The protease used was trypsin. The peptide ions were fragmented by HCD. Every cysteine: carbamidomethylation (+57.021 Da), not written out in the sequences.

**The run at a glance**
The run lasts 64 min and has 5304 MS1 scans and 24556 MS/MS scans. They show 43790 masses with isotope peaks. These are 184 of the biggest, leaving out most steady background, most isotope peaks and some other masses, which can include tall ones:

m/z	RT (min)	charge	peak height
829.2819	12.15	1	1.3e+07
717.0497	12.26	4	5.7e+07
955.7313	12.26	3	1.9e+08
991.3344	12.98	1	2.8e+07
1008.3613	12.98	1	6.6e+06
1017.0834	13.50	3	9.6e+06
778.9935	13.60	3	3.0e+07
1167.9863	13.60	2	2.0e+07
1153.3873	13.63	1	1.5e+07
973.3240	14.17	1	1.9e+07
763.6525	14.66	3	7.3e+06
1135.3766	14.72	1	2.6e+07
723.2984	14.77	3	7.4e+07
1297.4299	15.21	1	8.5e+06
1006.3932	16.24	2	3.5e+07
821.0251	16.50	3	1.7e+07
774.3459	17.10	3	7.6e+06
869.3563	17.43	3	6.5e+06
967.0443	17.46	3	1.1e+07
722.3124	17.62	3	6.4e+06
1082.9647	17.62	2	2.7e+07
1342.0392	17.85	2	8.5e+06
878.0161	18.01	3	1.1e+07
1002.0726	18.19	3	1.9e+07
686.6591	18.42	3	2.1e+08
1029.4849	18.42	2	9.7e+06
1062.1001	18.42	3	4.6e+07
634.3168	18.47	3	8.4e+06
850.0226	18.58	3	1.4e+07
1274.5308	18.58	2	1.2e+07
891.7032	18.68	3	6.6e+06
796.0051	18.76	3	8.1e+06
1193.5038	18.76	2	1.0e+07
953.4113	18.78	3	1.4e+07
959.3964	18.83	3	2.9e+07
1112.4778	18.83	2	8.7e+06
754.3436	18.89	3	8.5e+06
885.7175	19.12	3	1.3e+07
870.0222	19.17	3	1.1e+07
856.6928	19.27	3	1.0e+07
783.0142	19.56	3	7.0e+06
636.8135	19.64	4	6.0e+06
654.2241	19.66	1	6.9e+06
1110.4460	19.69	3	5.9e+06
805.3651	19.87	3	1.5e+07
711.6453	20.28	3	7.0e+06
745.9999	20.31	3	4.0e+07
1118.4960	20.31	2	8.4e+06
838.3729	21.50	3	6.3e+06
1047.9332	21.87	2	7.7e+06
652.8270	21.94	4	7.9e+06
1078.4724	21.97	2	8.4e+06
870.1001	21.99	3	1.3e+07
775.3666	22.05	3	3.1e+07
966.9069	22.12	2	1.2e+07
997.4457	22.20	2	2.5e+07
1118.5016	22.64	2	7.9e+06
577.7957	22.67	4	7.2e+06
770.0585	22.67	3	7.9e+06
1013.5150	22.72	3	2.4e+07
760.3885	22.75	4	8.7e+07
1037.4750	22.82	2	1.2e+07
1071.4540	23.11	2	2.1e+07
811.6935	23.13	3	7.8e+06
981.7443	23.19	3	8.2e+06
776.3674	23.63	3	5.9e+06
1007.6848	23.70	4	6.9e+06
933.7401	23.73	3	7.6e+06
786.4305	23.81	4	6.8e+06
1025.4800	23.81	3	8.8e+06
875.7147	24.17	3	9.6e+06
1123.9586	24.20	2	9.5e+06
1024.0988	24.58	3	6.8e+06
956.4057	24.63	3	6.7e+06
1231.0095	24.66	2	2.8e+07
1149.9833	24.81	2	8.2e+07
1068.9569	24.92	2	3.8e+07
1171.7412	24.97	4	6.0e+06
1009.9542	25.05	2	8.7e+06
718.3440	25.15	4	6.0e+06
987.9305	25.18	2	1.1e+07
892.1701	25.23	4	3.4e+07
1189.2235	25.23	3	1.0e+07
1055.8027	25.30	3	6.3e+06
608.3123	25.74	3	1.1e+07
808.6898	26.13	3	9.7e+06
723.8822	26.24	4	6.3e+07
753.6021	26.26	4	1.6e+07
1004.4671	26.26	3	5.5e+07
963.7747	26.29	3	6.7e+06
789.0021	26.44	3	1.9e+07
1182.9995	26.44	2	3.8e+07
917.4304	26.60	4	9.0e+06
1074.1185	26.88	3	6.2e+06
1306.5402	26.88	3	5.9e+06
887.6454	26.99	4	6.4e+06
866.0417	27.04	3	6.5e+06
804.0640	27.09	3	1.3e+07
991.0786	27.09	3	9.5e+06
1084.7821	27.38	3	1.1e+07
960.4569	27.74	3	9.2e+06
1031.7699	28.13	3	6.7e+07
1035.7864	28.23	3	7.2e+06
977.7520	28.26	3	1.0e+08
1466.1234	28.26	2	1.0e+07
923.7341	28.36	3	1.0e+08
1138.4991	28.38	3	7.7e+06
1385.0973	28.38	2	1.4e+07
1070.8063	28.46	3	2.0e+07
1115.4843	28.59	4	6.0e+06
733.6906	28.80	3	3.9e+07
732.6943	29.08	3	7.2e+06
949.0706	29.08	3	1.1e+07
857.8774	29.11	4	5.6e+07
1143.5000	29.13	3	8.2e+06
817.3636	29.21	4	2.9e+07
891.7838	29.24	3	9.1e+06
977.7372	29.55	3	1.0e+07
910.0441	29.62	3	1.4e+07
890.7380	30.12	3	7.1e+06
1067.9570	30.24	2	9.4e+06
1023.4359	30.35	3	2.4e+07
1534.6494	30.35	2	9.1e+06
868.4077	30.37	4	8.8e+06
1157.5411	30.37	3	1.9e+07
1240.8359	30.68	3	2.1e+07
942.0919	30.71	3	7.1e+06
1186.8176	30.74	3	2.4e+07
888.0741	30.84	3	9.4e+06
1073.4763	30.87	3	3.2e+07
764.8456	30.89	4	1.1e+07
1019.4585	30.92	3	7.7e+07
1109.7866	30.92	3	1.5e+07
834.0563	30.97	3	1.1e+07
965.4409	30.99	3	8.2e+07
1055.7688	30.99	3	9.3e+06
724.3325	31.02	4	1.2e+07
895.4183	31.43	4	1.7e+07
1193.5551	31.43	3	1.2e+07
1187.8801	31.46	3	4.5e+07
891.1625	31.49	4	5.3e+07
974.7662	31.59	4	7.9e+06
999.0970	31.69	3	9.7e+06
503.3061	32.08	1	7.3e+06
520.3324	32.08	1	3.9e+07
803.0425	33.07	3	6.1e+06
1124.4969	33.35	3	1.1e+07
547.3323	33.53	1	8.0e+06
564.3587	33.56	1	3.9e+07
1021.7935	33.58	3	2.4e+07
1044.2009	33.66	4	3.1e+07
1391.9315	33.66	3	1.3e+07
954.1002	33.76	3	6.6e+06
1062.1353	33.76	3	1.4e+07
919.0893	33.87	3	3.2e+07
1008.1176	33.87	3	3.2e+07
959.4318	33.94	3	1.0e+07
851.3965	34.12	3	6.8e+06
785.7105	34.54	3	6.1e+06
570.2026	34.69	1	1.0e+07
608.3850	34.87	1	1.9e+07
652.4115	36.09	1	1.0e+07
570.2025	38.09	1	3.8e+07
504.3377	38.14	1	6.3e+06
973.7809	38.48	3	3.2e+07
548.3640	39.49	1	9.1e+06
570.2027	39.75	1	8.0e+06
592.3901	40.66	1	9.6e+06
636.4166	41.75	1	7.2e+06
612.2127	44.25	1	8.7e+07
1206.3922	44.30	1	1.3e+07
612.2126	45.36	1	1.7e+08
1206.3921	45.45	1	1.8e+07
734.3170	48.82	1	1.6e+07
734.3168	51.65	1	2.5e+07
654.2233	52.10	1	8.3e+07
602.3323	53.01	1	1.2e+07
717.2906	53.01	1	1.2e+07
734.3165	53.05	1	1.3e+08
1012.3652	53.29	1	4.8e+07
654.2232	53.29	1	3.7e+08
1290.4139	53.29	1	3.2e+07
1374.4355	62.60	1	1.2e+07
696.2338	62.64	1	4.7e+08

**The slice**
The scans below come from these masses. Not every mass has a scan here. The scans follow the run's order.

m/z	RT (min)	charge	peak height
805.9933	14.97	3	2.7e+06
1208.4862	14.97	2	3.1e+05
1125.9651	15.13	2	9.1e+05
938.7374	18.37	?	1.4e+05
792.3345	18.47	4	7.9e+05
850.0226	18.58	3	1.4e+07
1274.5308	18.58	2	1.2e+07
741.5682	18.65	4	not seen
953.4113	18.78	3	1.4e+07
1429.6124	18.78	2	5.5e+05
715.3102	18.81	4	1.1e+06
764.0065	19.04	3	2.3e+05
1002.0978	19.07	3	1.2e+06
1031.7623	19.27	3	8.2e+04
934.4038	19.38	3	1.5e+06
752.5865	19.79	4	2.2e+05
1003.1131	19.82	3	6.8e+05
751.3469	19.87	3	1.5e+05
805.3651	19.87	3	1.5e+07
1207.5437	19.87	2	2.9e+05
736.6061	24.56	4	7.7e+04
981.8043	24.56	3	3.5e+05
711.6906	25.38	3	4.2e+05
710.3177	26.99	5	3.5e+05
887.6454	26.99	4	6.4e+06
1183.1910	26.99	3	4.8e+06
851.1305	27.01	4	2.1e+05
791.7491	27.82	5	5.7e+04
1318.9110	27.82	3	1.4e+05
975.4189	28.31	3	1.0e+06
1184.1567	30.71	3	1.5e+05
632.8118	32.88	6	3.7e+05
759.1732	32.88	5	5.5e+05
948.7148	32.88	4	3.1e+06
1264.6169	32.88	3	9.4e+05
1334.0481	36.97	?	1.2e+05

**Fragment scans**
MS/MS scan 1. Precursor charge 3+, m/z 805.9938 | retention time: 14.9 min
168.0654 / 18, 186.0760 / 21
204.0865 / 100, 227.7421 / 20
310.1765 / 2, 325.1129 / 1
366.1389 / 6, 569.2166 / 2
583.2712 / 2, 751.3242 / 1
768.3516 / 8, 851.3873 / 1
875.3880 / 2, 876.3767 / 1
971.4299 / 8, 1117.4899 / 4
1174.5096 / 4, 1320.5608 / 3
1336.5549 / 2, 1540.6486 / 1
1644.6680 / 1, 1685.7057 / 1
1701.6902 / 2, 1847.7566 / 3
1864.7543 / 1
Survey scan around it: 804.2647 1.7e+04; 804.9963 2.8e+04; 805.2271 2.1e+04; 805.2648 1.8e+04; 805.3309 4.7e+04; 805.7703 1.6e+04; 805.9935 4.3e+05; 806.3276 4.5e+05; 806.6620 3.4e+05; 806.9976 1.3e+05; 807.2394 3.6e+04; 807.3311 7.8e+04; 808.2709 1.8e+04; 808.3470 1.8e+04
Matched peaks:
m/z 310.1765: y2
m/z 583.2712: y5
m/z 168.0654: oxonium HexNAc-2H2O
m/z 186.0760: oxonium HexNAc-H2O
m/z 204.0865: oxonium HexNAc
m/z 366.1389: oxonium HexHexNAc
m/z 768.3516: Y0
m/z 971.4299: Y1
m/z 1117.4899: Y1+Fuc
m/z 1174.5096: Y2
m/z 1320.5608: Y2+Fuc
m/z 1336.5549: Y3
Possible peptides:
1) N(HexNAc5Hex3Fuc1)ATGDYK - 90%

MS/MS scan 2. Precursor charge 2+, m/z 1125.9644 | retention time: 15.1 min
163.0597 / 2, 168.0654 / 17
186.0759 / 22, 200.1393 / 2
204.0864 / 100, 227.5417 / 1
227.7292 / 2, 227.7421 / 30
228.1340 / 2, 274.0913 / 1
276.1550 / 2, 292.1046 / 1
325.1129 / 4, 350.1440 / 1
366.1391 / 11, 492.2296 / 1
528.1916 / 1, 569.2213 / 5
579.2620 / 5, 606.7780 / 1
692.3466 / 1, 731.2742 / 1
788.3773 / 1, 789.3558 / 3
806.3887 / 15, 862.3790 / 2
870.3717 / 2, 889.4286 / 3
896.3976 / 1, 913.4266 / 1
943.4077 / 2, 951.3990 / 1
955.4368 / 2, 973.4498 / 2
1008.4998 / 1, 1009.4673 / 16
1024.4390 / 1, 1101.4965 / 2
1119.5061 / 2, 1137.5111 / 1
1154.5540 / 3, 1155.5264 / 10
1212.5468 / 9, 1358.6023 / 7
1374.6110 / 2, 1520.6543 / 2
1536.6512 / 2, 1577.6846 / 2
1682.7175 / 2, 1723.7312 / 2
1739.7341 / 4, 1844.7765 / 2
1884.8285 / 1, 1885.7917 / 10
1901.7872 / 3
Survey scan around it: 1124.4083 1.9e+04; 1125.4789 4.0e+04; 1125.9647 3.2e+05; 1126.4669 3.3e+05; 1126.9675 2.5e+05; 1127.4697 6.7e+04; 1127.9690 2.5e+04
Matched peaks:
m/z 276.1550: y2
m/z 492.2296: y4
m/z 579.2620: y5
m/z 692.3466: y6
m/z 228.1340: b2
m/z 200.1393: a2
m/z 168.0654: oxonium HexNAc-2H2O
m/z 186.0759: oxonium HexNAc-H2O
m/z 204.0864: oxonium HexNAc
m/z 366.1391: oxonium HexHexNAc
m/z 528.1916: oxonium Hex2HexNAc
m/z 606.7780: Y2²⁺
m/z 806.3887: Y0
m/z 1009.4673: Y1
m/z 1155.5264: Y1+Fuc
m/z 1212.5468: Y2
m/z 1358.6023: Y2+Fuc
m/z 1374.6110: Y3
m/z 1536.6512: Y4
Possible peptides:
1) NISSEEK plus an N-glycan near 1445 Da; its composition is open - 90%

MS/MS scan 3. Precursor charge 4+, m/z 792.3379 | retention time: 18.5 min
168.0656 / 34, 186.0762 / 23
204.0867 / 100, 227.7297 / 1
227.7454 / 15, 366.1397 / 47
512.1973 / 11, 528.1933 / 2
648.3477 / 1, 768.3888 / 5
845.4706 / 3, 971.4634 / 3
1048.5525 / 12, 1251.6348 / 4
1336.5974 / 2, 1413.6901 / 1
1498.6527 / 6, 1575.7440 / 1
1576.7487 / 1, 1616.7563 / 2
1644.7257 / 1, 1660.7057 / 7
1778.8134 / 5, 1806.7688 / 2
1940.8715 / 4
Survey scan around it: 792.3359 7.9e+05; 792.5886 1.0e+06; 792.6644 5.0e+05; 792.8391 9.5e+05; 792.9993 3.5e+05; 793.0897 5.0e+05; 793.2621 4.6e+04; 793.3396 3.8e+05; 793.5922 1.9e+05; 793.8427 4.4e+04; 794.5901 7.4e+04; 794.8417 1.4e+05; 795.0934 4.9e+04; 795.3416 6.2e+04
Matched peaks: no assignments
Possible peptides: no peptide assigned

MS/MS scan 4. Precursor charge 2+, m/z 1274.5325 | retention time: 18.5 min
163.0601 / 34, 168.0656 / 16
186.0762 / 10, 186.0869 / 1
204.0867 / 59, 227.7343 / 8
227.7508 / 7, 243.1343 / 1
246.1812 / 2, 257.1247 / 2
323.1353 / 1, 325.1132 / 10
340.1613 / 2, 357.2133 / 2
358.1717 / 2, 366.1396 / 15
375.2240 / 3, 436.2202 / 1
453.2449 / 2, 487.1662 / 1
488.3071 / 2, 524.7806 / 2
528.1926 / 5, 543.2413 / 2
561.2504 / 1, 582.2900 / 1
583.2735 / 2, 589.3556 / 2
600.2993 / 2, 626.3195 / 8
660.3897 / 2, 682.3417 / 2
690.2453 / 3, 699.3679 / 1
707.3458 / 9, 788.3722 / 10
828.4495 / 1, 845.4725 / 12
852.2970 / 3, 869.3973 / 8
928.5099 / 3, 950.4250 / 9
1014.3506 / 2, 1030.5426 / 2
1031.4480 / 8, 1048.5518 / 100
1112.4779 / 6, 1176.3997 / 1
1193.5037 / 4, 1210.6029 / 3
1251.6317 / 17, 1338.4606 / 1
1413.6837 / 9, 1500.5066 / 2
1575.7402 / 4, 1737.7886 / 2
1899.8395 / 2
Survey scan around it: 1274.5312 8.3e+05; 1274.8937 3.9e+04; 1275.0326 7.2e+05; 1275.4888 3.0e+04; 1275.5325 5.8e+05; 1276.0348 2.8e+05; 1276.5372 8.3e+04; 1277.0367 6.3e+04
Matched peaks:
m/z 246.1812: y2
m/z 375.2240: y3
m/z 488.3071: y4
m/z 589.3556: y5
m/z 660.3897: y6
m/z 186.0869: b2
m/z 257.1247: b3
m/z 358.1717: b4
m/z 600.2993: b6
m/z 699.3679: b7
m/z 357.2133: y3-H2O
m/z 340.1613: b4-H2O
m/z 453.2449: b5-H2O
m/z 582.2900: b6-H2O
m/z 583.2735: b6-NH3
m/z 682.3417: b7-NH3
m/z 168.0656: oxonium HexNAc-2H2O
m/z 186.0762: oxonium HexNAc-H2O
m/z 204.0867: oxonium HexNAc
m/z 366.1396: oxonium HexHexNAc
m/z 524.7806: Y1²⁺
m/z 528.1926: oxonium Hex2HexNAc
m/z 626.3195: Y2²⁺
m/z 707.3458: Y3²⁺
m/z 788.3722: Y4²⁺
m/z 845.4725: Y0
m/z 869.3973: Y5²⁺
m/z 1048.5518: Y1
m/z 1251.6317: Y2
m/z 1413.6837: Y3
m/z 1575.7402: Y4
m/z 1737.7886: Y5
m/z 243.1343: internal IE
Possible peptides:
1) AN(HexNAc2Hex8)ATIEVK - 90%

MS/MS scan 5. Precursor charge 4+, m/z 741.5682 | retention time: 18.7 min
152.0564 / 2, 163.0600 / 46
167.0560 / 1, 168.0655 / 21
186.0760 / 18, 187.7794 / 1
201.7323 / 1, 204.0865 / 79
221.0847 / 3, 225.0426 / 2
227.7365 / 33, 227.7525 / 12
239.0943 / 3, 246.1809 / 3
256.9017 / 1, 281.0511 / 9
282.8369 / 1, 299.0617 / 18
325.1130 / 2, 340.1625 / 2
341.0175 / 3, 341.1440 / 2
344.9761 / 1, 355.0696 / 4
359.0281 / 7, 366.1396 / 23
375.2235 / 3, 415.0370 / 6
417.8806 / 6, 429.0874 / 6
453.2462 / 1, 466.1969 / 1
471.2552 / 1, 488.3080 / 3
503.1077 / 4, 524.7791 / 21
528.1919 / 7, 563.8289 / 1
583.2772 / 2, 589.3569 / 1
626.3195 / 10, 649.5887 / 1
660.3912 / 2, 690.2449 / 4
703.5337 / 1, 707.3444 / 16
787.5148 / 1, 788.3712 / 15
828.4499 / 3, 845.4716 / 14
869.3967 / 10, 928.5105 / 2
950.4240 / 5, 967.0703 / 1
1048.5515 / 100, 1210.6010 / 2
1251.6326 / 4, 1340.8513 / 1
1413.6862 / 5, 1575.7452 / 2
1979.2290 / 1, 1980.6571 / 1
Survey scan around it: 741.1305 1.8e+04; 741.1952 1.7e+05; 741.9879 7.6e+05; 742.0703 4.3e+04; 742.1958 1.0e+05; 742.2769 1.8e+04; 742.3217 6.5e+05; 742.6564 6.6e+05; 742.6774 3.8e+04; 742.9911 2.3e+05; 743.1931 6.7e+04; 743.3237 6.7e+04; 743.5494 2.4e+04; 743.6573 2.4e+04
Matched peaks:
m/z 246.1809: y2
m/z 375.2235: y3
m/z 488.3080: y4
m/z 589.3569: y5
m/z 660.3912: y6
m/z 471.2552: b5
m/z 340.1625: b4-H2O
m/z 341.1440: b4-NH3
m/z 453.2462: b5-H2O
m/z 583.2772: b6-NH3
m/z 168.0655: oxonium HexNAc-2H2O
m/z 186.0760: oxonium HexNAc-H2O
m/z 204.0865: oxonium HexNAc
m/z 366.1396: oxonium HexHexNAc
m/z 417.8806: Y2³⁺
m/z 524.7791: Y1²⁺
m/z 528.1919: oxonium Hex2HexNAc
m/z 626.3195: Y2²⁺
m/z 707.3444: Y3²⁺
m/z 788.3712: Y4²⁺
m/z 845.4716: Y0
m/z 869.3967: Y5²⁺
m/z 1048.5515: Y1
m/z 1251.6326: Y2
m/z 1413.6862: Y3
m/z 1575.7452: Y4
Possible peptides:
1) ANATIEVK, glycosylated (about 2118 Da of glycan, composition uncertain) - 90%

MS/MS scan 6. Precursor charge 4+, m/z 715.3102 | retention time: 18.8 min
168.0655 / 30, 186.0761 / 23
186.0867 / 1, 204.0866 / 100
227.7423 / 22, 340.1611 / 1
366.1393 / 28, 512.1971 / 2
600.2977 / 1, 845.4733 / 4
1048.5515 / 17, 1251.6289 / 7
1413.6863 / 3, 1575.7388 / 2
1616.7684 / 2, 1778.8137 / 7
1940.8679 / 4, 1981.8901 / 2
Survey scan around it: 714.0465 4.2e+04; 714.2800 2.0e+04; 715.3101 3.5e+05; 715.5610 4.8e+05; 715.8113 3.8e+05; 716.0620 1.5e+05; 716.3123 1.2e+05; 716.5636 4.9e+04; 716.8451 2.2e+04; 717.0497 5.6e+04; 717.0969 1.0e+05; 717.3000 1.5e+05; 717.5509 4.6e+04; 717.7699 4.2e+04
Matched peaks:
m/z 186.0867: b2
m/z 600.2977: b6
m/z 340.1611: b4-H2O
m/z 168.0655: oxonium HexNAc-2H2O
m/z 186.0761: oxonium HexNAc-H2O
m/z 204.0866: oxonium HexNAc
m/z 366.1393: oxonium HexHexNAc
m/z 512.1971: oxonium HexHexNAcFuc
m/z 845.4733: Y0
m/z 1048.5515: Y1
m/z 1251.6289: Y2
m/z 1413.6863: Y3
m/z 1575.7388: Y4
Possible peptides:
1) AN(HexNAc6Hex4Fuc1)ATIEVK - 90%

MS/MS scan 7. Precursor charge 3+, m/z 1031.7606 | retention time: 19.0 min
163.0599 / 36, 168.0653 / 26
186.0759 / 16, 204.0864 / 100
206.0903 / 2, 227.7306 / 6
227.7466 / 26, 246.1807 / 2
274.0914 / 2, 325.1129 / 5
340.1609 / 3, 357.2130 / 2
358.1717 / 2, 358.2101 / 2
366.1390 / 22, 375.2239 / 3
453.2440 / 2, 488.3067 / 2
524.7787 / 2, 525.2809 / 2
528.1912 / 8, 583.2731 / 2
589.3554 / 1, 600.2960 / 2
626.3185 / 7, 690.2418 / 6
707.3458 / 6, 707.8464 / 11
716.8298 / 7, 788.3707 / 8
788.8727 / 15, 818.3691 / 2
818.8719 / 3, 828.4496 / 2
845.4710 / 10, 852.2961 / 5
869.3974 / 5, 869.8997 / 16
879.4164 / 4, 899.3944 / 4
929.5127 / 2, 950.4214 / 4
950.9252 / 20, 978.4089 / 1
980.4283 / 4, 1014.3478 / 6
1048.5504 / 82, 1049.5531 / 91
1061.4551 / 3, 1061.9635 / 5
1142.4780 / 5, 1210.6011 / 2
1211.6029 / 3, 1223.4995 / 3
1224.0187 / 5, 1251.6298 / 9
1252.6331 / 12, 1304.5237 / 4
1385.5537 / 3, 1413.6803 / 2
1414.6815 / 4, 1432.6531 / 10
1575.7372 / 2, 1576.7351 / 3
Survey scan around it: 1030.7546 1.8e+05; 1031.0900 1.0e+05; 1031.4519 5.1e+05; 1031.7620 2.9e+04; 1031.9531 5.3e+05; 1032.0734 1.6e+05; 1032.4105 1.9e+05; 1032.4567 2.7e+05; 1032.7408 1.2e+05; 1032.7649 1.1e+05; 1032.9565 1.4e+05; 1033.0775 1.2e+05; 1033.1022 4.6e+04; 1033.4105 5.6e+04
Matched peaks:
m/z 246.1807: y2
m/z 375.2239: y3
m/z 488.3067: y4
m/z 589.3554: y5
m/z 358.1717: b4
m/z 600.2960: b6
m/z 357.2130: y3-H2O
m/z 340.1609: b4-H2O
m/z 453.2440: b5-H2O
m/z 583.2731: b6-NH3
m/z 168.0653: oxonium HexNAc-2H2O
m/z 186.0759: oxonium HexNAc-H2O
m/z 204.0864: oxonium HexNAc
m/z 274.0914: oxonium NeuAc-H2O
m/z 366.1390: oxonium HexHexNAc
m/z 524.7787: Y1²⁺
m/z 528.1912: oxonium Hex2HexNAc
m/z 626.3185: Y2²⁺
m/z 707.3458: Y3²⁺
m/z 788.3707: Y4²⁺
m/z 845.4710: Y0
m/z 869.3974: Y5²⁺
m/z 1048.5504: Y1
m/z 1251.6298: Y2
m/z 1413.6803: Y3
m/z 1575.7372: Y4
m/z 525.2809: Y1²⁺ iso1
m/z 1049.5531: Y1 iso1
m/z 1252.6331: Y2 iso1
m/z 1576.7351: Y4 iso1
Possible peptides:
1) ANATIEVK carrying about 2246 Da of N-glycan of unsettled composition, taking the precursor as the M+2 isotope peak - 90%

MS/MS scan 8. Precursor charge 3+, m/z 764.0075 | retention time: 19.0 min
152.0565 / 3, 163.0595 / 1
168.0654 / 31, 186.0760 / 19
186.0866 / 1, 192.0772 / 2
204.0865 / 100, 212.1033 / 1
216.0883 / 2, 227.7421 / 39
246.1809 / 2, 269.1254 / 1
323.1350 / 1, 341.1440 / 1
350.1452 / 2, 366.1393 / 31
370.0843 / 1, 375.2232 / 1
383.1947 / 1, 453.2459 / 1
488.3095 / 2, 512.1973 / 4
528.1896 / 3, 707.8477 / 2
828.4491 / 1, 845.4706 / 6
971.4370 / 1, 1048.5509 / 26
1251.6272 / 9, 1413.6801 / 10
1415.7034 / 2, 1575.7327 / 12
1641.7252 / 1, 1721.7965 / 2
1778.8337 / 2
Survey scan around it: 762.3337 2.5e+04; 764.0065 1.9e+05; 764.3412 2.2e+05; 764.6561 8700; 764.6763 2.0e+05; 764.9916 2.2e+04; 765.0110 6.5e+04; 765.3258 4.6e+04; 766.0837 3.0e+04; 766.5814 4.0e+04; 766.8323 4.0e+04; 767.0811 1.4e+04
Matched peaks:
m/z 246.1809: y2
m/z 375.2232: y3
m/z 488.3095: y4
m/z 186.0866: b2
m/z 341.1440: b4-NH3
m/z 453.2459: b5-H2O
m/z 168.0654: oxonium HexNAc-2H2O
m/z 186.0760: oxonium HexNAc-H2O
m/z 204.0865: oxonium HexNAc
m/z 366.1393: oxonium HexHexNAc
m/z 512.1973: oxonium HexHexNAcFuc
m/z 528.1896: oxonium Hex2HexNAc
m/z 845.4706: Y0
m/z 1048.5509: Y1
m/z 1251.6272: Y2
m/z 1413.6801: Y3
m/z 1575.7327: Y4
Possible peptides:
1) AN(HexNAc4Hex3Fuc1)ATIEVK - 90%

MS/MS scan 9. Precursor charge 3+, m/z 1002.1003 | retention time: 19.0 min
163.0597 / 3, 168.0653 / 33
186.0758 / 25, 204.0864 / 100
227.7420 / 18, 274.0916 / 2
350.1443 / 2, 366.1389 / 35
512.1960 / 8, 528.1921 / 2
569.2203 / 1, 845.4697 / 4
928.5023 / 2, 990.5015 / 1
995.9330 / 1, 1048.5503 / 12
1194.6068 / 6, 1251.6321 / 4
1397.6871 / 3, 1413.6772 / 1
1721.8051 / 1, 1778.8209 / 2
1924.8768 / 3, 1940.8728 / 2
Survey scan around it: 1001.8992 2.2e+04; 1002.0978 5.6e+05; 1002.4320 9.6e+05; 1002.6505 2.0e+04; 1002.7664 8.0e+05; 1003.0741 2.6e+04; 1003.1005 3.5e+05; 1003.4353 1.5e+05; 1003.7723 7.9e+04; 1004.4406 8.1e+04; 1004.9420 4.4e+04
Matched peaks: no assignments
Possible peptides: no confident match

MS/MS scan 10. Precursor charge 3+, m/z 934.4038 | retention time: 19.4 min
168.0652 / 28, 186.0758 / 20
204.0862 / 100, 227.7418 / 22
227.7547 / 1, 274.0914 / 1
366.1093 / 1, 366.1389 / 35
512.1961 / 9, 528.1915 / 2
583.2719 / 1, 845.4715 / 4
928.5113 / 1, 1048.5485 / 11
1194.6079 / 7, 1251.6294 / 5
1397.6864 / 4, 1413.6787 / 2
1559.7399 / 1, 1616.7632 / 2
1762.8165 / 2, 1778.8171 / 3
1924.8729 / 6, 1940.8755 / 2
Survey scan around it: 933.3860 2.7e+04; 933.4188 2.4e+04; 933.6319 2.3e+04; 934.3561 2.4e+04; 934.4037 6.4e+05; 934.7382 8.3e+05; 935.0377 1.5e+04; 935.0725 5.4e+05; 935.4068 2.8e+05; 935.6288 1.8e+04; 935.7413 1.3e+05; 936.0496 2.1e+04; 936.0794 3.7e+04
Matched peaks: no assignments
Possible peptides: unidentified

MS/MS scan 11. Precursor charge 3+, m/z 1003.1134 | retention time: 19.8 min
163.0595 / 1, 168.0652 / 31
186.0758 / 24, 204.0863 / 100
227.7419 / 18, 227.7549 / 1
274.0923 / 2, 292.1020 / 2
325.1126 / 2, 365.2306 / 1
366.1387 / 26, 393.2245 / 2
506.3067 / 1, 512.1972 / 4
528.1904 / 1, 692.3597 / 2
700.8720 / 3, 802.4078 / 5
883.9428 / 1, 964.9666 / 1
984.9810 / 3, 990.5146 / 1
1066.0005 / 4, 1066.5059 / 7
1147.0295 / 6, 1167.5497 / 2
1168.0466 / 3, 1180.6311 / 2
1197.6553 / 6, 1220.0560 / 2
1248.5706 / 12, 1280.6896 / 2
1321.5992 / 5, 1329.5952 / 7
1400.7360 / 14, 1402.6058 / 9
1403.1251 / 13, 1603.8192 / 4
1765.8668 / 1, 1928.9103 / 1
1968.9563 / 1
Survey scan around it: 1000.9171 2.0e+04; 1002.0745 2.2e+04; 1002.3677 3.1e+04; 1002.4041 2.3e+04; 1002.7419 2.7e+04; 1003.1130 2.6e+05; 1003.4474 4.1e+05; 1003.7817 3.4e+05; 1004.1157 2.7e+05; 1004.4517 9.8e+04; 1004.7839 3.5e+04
Matched peaks:
m/z 692.3597: y6
m/z 393.2245: b4
m/z 506.3067: b5
m/z 365.2306: a4
m/z 168.0652: oxonium HexNAc-2H2O
m/z 186.0758: oxonium HexNAc-H2O
m/z 204.0863: oxonium HexNAc
m/z 366.1387: oxonium HexHexNAc
m/z 512.1972: oxonium HexHexNAcFuc
m/z 528.1904: oxonium Hex2HexNAc
m/z 700.8720: Y1²⁺
m/z 802.4078: Y2²⁺
m/z 1197.6553: Y0
m/z 1400.7360: Y1
m/z 1603.8192: Y2
m/z 1765.8668: Y3
Possible peptides:
1) VGVHINTTQTK, glycosylated (about 1810 Da of glycan, composition uncertain) - 90%

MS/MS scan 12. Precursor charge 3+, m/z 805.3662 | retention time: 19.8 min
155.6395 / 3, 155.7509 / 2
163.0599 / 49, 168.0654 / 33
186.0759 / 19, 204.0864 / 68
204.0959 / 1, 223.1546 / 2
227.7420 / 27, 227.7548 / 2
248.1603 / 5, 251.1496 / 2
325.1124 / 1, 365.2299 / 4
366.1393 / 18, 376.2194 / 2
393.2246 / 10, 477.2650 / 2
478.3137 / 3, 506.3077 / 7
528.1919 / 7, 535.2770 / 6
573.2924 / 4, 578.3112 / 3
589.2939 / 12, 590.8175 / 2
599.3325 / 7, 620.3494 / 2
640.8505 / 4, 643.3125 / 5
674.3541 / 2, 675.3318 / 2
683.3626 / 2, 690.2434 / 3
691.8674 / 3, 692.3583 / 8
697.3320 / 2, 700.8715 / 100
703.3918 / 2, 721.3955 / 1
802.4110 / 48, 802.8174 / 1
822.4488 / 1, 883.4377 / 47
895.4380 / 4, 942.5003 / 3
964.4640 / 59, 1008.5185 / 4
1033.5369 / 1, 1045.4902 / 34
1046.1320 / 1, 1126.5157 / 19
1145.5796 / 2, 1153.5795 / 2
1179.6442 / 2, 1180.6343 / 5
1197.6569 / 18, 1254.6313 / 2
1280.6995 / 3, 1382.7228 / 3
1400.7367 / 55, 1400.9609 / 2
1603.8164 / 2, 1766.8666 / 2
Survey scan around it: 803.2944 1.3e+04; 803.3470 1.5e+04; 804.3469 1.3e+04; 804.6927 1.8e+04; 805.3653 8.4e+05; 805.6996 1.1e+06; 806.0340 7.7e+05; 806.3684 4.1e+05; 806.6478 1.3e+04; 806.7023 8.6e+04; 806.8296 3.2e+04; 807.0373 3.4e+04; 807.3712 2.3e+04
Matched peaks:
m/z 248.1603: y2
m/z 376.2194: y3
m/z 477.2650: y4
m/z 578.3112: y5
m/z 692.3583: y6
m/z 942.5003: y8
m/z 393.2246: b4
m/z 506.3077: b5
m/z 620.3494: b6
m/z 721.3955: b7
m/z 822.4488: b8
m/z 674.3541: y6-H2O
m/z 675.3318: y6-NH3
m/z 703.3918: b7-H2O
m/z 1033.5369: b10-H2O
m/z 365.2299: a4
m/z 478.3137: a5
m/z 168.0654: oxonium HexNAc-2H2O
m/z 186.0759: oxonium HexNAc-H2O
m/z 204.0864: oxonium HexNAc
m/z 366.1393: oxonium HexHexNAc
m/z 528.1919: oxonium Hex2HexNAc
m/z 535.2770: Y2³⁺
m/z 589.2939: Y3³⁺
m/z 599.3325: Y0²⁺
m/z 643.3125: Y4³⁺
m/z 697.3320: Y5³⁺
m/z 700.8715: Y1²⁺
m/z 802.4110: Y2²⁺
m/z 883.4377: Y3²⁺
m/z 964.4640: Y4²⁺
m/z 1045.4902: Y5²⁺
m/z 1197.6569: Y0
m/z 1400.7367: Y1
m/z 1603.8164: Y2
m/z 223.1546: internal HI-CO
m/z 251.1496: internal HI
Possible peptides:
1) VGVHIN(HexNAc2Hex5)TTQTK - 90%

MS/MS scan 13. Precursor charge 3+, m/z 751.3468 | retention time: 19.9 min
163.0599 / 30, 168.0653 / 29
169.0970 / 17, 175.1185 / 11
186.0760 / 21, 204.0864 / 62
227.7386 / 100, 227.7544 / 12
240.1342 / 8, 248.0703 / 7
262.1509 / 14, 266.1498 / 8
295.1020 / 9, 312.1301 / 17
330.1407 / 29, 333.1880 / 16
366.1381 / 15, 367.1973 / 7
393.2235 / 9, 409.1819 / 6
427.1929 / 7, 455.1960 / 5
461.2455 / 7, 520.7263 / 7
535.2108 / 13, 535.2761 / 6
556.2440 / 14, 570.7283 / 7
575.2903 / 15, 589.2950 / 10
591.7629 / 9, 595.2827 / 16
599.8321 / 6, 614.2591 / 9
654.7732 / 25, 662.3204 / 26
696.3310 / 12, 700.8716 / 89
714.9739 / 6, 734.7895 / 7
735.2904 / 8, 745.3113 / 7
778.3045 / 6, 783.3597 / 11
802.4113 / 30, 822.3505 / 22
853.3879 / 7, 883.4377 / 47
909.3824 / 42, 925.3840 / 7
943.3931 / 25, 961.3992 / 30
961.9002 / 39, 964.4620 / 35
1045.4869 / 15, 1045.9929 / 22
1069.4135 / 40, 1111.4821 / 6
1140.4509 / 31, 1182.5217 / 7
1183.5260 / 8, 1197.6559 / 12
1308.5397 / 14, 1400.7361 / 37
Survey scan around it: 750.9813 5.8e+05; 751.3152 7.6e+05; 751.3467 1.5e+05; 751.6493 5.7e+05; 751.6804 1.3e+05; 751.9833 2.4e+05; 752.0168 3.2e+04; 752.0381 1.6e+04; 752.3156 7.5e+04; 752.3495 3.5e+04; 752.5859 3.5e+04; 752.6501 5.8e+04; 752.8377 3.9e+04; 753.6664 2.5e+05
Matched peaks: no assignments
Possible peptides: unassigned

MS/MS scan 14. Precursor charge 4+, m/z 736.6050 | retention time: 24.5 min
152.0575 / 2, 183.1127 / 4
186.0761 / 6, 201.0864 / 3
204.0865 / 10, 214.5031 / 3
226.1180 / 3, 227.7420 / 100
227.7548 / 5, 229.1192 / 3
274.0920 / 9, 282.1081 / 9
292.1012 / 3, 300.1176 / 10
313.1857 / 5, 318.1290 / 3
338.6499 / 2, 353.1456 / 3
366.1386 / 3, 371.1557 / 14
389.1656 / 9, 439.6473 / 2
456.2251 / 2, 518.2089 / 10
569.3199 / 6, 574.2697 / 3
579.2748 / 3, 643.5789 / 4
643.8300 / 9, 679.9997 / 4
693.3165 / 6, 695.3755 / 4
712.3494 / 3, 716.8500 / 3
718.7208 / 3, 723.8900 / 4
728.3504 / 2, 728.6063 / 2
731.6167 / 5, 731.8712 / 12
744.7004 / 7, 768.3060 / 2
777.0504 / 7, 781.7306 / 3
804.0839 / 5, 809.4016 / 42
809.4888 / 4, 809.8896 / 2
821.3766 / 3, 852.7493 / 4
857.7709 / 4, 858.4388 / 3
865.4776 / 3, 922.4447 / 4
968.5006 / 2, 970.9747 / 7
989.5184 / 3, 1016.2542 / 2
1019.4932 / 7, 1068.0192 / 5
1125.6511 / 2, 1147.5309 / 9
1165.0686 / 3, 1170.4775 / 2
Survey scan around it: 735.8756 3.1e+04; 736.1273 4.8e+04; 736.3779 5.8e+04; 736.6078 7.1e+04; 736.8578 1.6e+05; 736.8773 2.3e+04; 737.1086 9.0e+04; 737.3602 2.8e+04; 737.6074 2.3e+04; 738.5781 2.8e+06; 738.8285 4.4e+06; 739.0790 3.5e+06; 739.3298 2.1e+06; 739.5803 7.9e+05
Matched peaks:
m/z 579.2748: y6
m/z 693.3165: y8
m/z 821.3766: y10
m/z 1147.5309: y14
m/z 574.2697: y14²⁺
m/z 809.4016: y19²⁺
m/z 922.4447: y21²⁺
m/z 970.9747: y22²⁺
m/z 1019.4932: y23²⁺
m/z 679.9997: y23³⁺
m/z 1068.0192: y24²⁺
m/z 712.3494: y24³⁺
m/z 744.7004: y25³⁺
m/z 1165.0686: y26²⁺
m/z 777.0504: y26³⁺
m/z 318.1290: b3
m/z 389.1656: b4
m/z 518.2089: b5
m/z 338.6499: y8-NH3²⁺
m/z 300.1176: b3-H2O
m/z 371.1557: b4-H2O
m/z 313.1857: internal PSK
Possible peptides:
1) (ac)-SSTAEPPPPPPPESAPSKPSAAGAGGSSSGNK - 90%

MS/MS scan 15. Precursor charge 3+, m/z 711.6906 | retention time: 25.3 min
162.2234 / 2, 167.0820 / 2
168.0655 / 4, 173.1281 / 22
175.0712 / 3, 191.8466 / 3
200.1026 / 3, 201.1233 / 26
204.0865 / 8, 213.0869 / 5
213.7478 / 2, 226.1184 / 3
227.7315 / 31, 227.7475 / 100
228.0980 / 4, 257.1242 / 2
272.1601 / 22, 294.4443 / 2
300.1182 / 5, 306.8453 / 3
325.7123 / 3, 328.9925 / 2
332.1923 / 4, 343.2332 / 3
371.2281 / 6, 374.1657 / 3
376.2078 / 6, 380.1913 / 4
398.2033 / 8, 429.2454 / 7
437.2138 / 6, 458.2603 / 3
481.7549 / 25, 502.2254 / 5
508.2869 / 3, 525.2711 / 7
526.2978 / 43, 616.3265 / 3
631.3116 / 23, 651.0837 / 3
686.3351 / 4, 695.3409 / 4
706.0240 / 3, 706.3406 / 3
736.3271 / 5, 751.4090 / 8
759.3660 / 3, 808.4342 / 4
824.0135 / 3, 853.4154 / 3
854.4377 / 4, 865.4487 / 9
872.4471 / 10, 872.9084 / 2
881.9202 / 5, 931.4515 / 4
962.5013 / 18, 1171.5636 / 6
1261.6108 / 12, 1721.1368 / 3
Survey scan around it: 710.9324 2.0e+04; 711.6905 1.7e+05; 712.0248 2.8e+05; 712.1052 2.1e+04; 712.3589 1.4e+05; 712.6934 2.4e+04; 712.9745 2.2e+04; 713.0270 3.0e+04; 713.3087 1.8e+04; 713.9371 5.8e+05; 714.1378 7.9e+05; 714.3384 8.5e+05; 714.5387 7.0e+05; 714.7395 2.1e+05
Matched peaks:
m/z 332.1923: y3
m/z 429.2454: y4
m/z 526.2978: y5
m/z 751.4090: y7
m/z 376.2078: y7²⁺
m/z 808.4342: y8
m/z 865.4487: y9
m/z 962.5013: y10
m/z 481.7549: y10²⁺
m/z 525.2711: y11²⁺
m/z 1261.6108: y13
m/z 631.3116: y13²⁺
m/z 695.3409: y14²⁺
m/z 759.3660: y15²⁺
m/z 881.9202: y18²⁺
m/z 931.4515: y19²⁺
m/z 201.1233: b2
m/z 272.1601: b3
m/z 371.2281: b4
m/z 458.2603: b5
m/z 616.3265: b7
m/z 872.4471: b9
m/z 1171.5636: b12
m/z 686.3351: y14-H2O²⁺
m/z 872.9084: y18-H2O²⁺
m/z 854.4377: b9-H2O
m/z 173.1281: a2
m/z 343.2332: a4
m/z 175.0712: internal SS
m/z 200.1026: internal AQ
m/z 213.0869: internal PD
m/z 226.1184: internal QP
m/z 257.1242: internal QQ
m/z 300.1182: internal PDS
m/z 374.1657: internal SSAQ
m/z 380.1913: internal GPQP
m/z 437.2138: internal PGGPQ
Possible peptides:
1) SLAVSSAQQPDSPGGPQPPGQK - 99%

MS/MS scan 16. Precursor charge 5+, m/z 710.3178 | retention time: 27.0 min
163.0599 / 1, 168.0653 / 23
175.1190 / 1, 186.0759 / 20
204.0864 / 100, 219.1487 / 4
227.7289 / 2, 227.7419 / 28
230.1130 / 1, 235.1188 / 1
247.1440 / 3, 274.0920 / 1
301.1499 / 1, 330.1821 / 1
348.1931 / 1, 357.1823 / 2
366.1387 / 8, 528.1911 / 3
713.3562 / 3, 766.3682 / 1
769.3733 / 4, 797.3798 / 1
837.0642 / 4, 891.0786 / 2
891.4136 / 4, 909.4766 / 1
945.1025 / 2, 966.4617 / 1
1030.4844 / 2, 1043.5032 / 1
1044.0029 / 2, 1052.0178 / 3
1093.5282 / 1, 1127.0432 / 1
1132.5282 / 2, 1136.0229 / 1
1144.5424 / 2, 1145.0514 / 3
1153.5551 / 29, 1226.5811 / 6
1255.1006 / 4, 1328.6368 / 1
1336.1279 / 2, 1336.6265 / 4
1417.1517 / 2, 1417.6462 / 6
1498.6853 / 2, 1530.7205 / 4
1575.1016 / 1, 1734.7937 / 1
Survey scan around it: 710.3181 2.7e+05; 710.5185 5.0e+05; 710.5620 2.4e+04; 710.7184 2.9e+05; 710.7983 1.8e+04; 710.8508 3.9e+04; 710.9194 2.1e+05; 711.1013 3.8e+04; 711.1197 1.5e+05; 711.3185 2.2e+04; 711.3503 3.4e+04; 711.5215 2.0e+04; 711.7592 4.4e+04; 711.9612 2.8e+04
Matched peaks:
m/z 175.1190: y1
m/z 1093.5282: y9
m/z 247.1440: b2
m/z 348.1931: b3
m/z 330.1821: b3-H2O
m/z 219.1487: a2
m/z 168.0653: oxonium HexNAc-2H2O
m/z 186.0759: oxonium HexNAc-H2O
m/z 204.0864: oxonium HexNAc
m/z 366.1387: oxonium HexHexNAc
m/z 528.1911: oxonium Hex2HexNAc
m/z 769.3733: Y1³⁺
m/z 837.0642: Y2³⁺
m/z 891.0786: Y3³⁺
m/z 945.1025: Y4³⁺
m/z 1052.0178: Y0²⁺
m/z 1153.5551: Y1²⁺
m/z 1226.5811: Y1+Fuc²⁺
m/z 1255.1006: Y2²⁺
m/z 1336.1279: Y3²⁺
m/z 1417.1517: Y4²⁺
m/z 230.1130: internal QT
m/z 235.1188: internal PH
m/z 301.1499: internal TAQ
m/z 891.4136: Y3³⁺ iso1
m/z 1336.6265: Y3²⁺ iso1
m/z 1417.6462: Y4²⁺ iso1
Possible peptides:
1) VFTAQTQPHEEQLN(HexNAc4Hex3Fuc1)GTFR - 90%

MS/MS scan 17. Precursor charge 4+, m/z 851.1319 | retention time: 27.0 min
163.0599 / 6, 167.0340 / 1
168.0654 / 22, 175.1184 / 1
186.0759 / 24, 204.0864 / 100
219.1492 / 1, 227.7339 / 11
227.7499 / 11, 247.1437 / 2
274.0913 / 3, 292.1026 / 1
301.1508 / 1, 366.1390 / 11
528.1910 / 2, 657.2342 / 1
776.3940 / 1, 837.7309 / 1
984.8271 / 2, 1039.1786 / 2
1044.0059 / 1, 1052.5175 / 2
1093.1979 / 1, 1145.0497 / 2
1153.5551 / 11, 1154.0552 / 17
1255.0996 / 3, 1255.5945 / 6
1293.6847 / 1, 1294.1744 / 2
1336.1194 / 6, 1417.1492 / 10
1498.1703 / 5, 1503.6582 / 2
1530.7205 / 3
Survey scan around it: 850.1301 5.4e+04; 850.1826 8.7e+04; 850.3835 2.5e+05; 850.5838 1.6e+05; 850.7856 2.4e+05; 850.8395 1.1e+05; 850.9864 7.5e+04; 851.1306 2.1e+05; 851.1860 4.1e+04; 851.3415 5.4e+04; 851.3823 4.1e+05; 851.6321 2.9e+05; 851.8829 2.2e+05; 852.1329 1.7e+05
Matched peaks: no assignments
Possible peptides: no peptide assigned

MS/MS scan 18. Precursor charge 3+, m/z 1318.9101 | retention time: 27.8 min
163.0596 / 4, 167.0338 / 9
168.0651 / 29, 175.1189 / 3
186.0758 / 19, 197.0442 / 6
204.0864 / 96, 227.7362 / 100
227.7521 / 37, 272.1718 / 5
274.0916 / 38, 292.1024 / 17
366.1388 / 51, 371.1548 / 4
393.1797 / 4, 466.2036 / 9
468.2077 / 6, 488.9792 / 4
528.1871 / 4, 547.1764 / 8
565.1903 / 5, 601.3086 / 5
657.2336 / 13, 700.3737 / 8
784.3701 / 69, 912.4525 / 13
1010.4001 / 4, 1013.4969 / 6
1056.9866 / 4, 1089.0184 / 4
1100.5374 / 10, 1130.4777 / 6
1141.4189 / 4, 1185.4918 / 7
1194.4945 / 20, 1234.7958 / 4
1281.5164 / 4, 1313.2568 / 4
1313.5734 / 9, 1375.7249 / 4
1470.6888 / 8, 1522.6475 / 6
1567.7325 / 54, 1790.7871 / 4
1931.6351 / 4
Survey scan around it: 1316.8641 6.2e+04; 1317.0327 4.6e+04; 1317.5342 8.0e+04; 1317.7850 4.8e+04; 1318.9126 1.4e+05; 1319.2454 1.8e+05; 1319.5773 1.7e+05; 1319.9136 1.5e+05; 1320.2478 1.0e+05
Matched peaks:
m/z 175.1189: y1
m/z 272.1718: y2
m/z 601.3086: y5
m/z 700.3737: y6
m/z 912.4525: y8
m/z 1013.4969: y9
m/z 1100.5374: y10
m/z 1470.6888: y14
m/z 1567.7325: y15
m/z 784.3701: y15²⁺
m/z 466.2036: b5
m/z 1010.4001: b10
m/z 1281.5164: b13
m/z 1130.4777: b23²⁺
m/z 1194.4945: b24²⁺
m/z 1185.4918: b24-H2O²⁺
m/z 371.1548: internal PSAD
m/z 468.2077: internal PPSAD
Possible peptides:
1) EGAHAPCASEEAATESSESGSTLQPPSADSTPDVNQSPR - 90%

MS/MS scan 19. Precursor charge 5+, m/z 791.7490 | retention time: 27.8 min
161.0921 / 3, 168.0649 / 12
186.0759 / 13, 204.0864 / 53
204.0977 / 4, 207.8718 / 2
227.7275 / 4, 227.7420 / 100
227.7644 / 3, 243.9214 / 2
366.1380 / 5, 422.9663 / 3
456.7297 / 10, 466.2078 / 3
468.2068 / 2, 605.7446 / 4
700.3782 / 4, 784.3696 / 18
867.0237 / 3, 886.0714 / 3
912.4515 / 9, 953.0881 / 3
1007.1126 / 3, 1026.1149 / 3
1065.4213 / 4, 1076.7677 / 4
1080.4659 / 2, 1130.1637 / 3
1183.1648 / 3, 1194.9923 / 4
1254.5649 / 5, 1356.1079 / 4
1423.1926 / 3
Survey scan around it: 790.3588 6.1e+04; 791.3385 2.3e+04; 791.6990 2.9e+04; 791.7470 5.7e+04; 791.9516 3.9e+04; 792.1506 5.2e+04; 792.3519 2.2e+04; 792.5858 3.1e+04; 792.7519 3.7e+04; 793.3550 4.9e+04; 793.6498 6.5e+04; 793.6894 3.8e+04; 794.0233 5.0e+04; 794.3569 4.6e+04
Same neutral mass as scan 18, at another charge and at about the same time. Shared peaks include scan 18's b5, y6, y8 and y15²⁺.
Matched peaks:
m/z 700.3782: y6
m/z 912.4515: y8
m/z 456.7297: y8²⁺
m/z 784.3696: y15²⁺
m/z 466.2078: b5
m/z 605.7446: b12²⁺
Possible peptides:
1) EGAHAPCASEEAATESSESGSTLQPPSADSTPDVNQSPR - 60%

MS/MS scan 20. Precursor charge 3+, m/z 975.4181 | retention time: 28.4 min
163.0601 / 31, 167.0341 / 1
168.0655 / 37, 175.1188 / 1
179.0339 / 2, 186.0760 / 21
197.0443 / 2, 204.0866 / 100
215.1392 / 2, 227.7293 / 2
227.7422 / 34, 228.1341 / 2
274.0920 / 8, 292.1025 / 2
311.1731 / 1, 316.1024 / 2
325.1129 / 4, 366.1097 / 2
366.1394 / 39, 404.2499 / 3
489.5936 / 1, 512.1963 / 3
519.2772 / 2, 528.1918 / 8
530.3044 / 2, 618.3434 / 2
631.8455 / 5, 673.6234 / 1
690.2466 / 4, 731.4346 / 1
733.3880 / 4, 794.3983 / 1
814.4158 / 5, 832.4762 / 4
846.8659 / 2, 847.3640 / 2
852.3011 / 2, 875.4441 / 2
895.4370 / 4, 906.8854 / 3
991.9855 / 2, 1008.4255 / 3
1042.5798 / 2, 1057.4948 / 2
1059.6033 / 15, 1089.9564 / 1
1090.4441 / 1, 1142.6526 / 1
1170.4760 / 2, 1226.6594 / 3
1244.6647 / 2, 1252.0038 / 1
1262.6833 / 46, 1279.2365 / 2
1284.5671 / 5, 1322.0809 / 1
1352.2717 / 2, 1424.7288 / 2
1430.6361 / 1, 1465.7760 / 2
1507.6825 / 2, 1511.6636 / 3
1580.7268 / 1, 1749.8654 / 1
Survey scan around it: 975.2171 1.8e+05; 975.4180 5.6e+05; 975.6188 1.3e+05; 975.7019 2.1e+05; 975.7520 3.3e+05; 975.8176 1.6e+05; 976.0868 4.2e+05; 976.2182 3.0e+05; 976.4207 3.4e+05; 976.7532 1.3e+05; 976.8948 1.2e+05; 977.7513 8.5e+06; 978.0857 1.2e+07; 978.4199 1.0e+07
Matched peaks:
m/z 404.2499: y4
m/z 519.2772: y5
m/z 618.3434: y6
m/z 731.4346: y7
m/z 832.4762: y8
m/z 228.1341: b2
m/z 311.1731: b3-H2O
m/z 168.0655: oxonium HexNAc-2H2O
m/z 186.0760: oxonium HexNAc-H2O
m/z 204.0866: oxonium HexNAc
m/z 366.1394: oxonium HexHexNAc
m/z 528.1918: oxonium Hex2HexNAc
m/z 530.3044: Y0²⁺
m/z 631.8455: Y1²⁺
m/z 733.3880: Y2²⁺
m/z 814.4158: Y3²⁺
m/z 895.4370: Y4²⁺
m/z 1059.6033: Y0
m/z 1262.6833: Y1
m/z 215.1392: internal LT
Possible peptides:
1) NLTIVDSGLK carrying about 1865 Da of N-glycan of unsettled composition - 90%

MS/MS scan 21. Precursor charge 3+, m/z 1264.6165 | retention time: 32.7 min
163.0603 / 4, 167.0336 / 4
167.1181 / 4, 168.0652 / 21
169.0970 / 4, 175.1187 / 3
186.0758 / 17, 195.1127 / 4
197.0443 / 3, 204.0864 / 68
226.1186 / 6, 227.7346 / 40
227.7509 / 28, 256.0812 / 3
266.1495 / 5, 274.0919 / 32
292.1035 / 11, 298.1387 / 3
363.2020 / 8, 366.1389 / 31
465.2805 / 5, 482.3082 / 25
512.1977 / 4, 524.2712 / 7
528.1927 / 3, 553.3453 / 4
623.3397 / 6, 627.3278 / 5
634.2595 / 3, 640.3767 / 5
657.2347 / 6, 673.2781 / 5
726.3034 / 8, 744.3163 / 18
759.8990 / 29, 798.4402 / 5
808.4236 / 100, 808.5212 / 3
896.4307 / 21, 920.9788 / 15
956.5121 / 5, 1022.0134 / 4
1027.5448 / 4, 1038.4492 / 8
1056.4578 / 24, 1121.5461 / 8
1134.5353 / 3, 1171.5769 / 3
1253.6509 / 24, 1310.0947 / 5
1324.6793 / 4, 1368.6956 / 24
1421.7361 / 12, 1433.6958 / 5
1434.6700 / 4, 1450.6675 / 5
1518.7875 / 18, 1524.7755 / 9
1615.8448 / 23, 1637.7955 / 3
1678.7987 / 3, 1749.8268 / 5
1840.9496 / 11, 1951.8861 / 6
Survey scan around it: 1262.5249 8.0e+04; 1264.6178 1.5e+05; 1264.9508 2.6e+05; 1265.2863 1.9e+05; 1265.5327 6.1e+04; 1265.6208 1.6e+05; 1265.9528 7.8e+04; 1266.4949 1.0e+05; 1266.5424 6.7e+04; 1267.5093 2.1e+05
Matched peaks:
m/z 175.1187: y1
m/z 482.3082: y4
m/z 553.3453: y5
m/z 640.3767: y6
m/z 798.4402: y8
m/z 956.5121: y10
m/z 1027.5448: y11
m/z 1253.6509: y13
m/z 627.3278: y13²⁺
m/z 1324.6793: y14
m/z 1421.7361: y15
m/z 1518.7875: y16
m/z 759.8990: y16²⁺
m/z 1615.8448: y17
m/z 808.4236: y17²⁺
m/z 1840.9496: y19
m/z 920.9788: y19²⁺
m/z 1022.0134: y21²⁺
m/z 1171.5769: y24²⁺
m/z 1368.6956: y28²⁺
m/z 1524.7755: y31²⁺
m/z 673.2781: b8
m/z 744.3163: b9
m/z 1056.4578: b12
m/z 1450.6675: b16
m/z 1678.7987: b18
m/z 1749.8268: b19
m/z 1951.8861: b21
m/z 465.2805: y4-NH3
m/z 726.3034: b9-H2O
m/z 1038.4492: b12-H2O
m/z 167.1181: internal PP-CO
m/z 169.0970: internal AP
m/z 195.1127: internal PP
m/z 226.1186: internal QP
m/z 266.1495: internal PPA
m/z 298.1387: internal APE
m/z 363.2020: internal PPPA
m/z 524.2712: internal PPTVE
m/z 623.3397: internal PPTVEV
Possible peptides:
1) AETGAGEGAPSQPPTVEVASDPQPPPAPEASASASAPPLR - 90%

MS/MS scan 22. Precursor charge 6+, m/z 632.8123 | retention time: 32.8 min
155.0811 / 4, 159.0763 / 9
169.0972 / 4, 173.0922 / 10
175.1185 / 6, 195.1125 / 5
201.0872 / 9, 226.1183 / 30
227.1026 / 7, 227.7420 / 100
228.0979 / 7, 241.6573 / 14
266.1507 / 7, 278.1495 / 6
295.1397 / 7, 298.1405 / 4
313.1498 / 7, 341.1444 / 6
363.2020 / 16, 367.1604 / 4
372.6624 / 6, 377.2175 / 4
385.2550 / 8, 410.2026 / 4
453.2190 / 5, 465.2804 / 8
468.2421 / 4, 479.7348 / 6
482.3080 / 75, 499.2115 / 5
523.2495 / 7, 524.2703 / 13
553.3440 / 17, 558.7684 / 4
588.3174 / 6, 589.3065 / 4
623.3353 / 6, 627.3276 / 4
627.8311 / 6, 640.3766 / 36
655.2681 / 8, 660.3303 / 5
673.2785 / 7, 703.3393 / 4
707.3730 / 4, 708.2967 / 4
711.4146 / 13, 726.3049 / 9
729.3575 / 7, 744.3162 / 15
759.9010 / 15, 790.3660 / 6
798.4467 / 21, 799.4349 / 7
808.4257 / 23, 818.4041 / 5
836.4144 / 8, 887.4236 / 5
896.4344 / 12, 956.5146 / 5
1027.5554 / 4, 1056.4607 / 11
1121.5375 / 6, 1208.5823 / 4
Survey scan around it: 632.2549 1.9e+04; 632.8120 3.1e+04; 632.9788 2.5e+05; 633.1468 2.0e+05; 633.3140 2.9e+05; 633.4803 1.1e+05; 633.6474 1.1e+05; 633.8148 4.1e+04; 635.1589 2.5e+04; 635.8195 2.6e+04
The same neutral mass as scan 21, at another charge and at about the same time. The peaks in common include scan 21's y5, y6, y8, y10, y11, y13²⁺, y16²⁺ and y17²⁺.
Matched peaks:
m/z 175.1185: y1
m/z 385.2550: y3
m/z 482.3080: y4
m/z 241.6573: y4²⁺
m/z 553.3440: y5
m/z 640.3766: y6
m/z 711.4146: y7
m/z 798.4467: y8
m/z 956.5146: y10
m/z 1027.5554: y11
m/z 627.3276: y13²⁺
m/z 759.9010: y16²⁺
m/z 808.4257: y17²⁺
m/z 201.0872: b2
m/z 673.2785: b8
m/z 744.3162: b9
m/z 1056.4607: b12
m/z 465.2804: y4-NH3
m/z 341.1444: b4-H2O
m/z 655.2681: b8-H2O
m/z 726.3049: b9-H2O
m/z 173.0922: a2
m/z 159.0763: internal TG
m/z 169.0972: internal AP
m/z 195.1125: internal PP
m/z 226.1183: internal QP
m/z 227.1026: internal PE
m/z 266.1507: internal PPA
m/z 295.1397: internal PSQ-H2O
m/z 298.1405: internal APE
m/z 313.1498: internal PSQ
m/z 363.2020: internal PPPA
m/z 410.2026: internal PSQP
m/z 524.2703: internal PPTVE
m/z 588.3174: internal PQPPPA
m/z 623.3353: internal PPTVEV
m/z 627.8311: y13²⁺ iso1
Possible peptides:
1) AETGAGEGAPSQPPTVEVASDPQPPPAPEASASASAPPLR - 90%

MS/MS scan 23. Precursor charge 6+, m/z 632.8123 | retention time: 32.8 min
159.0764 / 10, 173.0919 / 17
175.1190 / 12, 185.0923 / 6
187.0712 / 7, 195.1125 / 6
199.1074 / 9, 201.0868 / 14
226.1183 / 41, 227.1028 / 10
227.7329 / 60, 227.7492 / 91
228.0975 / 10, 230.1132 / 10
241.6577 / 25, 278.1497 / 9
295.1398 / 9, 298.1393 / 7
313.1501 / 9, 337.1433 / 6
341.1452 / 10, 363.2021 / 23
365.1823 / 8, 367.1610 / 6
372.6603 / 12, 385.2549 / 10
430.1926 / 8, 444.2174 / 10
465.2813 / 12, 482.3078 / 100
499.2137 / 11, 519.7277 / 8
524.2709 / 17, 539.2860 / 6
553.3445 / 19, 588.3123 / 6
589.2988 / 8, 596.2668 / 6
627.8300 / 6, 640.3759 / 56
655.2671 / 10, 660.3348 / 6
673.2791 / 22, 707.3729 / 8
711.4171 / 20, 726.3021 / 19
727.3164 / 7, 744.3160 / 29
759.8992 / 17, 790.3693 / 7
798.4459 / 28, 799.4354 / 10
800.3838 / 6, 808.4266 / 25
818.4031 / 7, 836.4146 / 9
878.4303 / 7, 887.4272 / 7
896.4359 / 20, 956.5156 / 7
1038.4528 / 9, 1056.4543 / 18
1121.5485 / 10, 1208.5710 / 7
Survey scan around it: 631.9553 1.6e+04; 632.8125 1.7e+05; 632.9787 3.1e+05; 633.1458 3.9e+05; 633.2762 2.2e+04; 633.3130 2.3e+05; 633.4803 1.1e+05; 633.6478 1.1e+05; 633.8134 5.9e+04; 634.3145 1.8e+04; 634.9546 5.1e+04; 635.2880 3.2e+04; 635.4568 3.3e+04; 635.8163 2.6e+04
The same precursor as scan 22 and at about the same time. Shared peaks include scan 22's y4²⁺, y5, y6, y7, y8, y10, y16²⁺ and y17²⁺.
Matched peaks:
m/z 175.1190: y1
m/z 385.2549: y3
m/z 482.3078: y4
m/z 241.6577: y4²⁺
m/z 553.3445: y5
m/z 640.3759: y6
m/z 711.4171: y7
m/z 798.4459: y8
m/z 956.5156: y10
m/z 759.8992: y16²⁺
m/z 808.4266: y17²⁺
m/z 201.0868: b2
m/z 430.1926: b5
m/z 673.2791: b8
m/z 744.3160: b9
m/z 1056.4543: b12
m/z 465.2813: y4-NH3
m/z 341.1452: b4-H2O
m/z 655.2671: b8-H2O
m/z 726.3021: b9-H2O
m/z 1038.4528: b12-H2O
m/z 173.0919: a2
m/z 159.0764: internal TG
m/z 185.0923: internal PS
m/z 187.0712: internal GE
m/z 195.1125: internal PP
m/z 199.1074: internal PT
m/z 226.1183: internal QP
m/z 227.1028: internal PE
m/z 230.1132: internal TGA
m/z 295.1398: internal PSQ-H2O
m/z 298.1393: internal APE
m/z 313.1501: internal PSQ
m/z 363.2021: internal PPPA
m/z 524.2709: internal PPTVE
m/z 588.3123: internal PQPPPA
m/z 589.2988: internal PPPAPE
Possible peptides:
1) AETGAGEGAPSQPPTVEVASDPQPPPAPEASASASAPPLR - 90%

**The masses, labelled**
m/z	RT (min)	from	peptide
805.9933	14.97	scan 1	N(HexNAc5Hex3Fuc1)ATGDYK
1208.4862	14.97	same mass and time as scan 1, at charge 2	N(HexNAc5Hex3Fuc1)ATGDYK
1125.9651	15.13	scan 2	NISSEEK plus an N-glycan near 1445 Da; its composition is open
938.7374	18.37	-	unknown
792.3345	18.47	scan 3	unknown
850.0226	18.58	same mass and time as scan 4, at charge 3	AN(HexNAc2Hex8)ATIEVK
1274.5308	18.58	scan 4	AN(HexNAc2Hex8)ATIEVK
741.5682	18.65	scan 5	ANATIEVK plus an N-glycan near 2118 Da; its composition is open
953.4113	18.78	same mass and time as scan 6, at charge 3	AN(HexNAc6Hex4Fuc1)ATIEVK
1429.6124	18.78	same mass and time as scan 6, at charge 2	AN(HexNAc6Hex4Fuc1)ATIEVK
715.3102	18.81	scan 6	AN(HexNAc6Hex4Fuc1)ATIEVK
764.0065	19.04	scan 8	AN(HexNAc4Hex3Fuc1)ATIEVK
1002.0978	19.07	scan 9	unknown
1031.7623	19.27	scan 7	ANATIEVK carrying about 2246 Da of N-glycan of unsettled composition, taking the precursor as the M+2 isotope peak
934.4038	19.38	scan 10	unknown
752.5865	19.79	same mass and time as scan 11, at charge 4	VGVHINTTQTK plus an N-glycan near 1810 Da; its composition is open
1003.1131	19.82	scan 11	VGVHINTTQTK with an N-glycan of about 1810 Da, composition not settled
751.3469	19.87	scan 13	unknown
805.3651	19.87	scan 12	VGVHIN(HexNAc2Hex5)TTQTK
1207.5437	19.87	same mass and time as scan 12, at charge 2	VGVHIN(HexNAc2Hex5)TTQTK
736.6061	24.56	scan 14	(ac)-SSTAEPPPPPPPESAPSKPSAAGAGGSSSGNK
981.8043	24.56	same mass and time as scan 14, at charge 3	(ac)-SSTAEPPPPPPPESAPSKPSAAGAGGSSSGNK
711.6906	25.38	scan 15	SLAVSSAQQPDSPGGPQPPGQK
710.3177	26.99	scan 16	VFTAQTQPHEEQLN(HexNAc4Hex3Fuc1)GTFR
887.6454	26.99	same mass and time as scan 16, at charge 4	VFTAQTQPHEEQLN(HexNAc4Hex3Fuc1)GTFR
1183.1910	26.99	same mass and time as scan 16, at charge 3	VFTAQTQPHEEQLN(HexNAc4Hex3Fuc1)GTFR
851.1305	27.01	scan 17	unknown
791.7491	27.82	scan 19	EGAHAPCASEEAATESSESGSTLQPPSADSTPDVNQSPR (uncertain)
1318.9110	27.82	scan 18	EGAHAPCASEEAATESSESGSTLQPPSADSTPDVNQSPR
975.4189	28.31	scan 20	NLTIVDSGLK, glycosylated (about 1865 Da of glycan, composition uncertain)
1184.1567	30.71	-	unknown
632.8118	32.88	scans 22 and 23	AETGAGEGAPSQPPTVEVASDPQPPPAPEASASASAPPLR
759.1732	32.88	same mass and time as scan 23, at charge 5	AETGAGEGAPSQPPTVEVASDPQPPPAPEASASASAPPLR
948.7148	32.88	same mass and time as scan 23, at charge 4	AETGAGEGAPSQPPTVEVASDPQPPPAPEASASASAPPLR
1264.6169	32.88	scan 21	AETGAGEGAPSQPPTVEVASDPQPPPAPEASASASAPPLR
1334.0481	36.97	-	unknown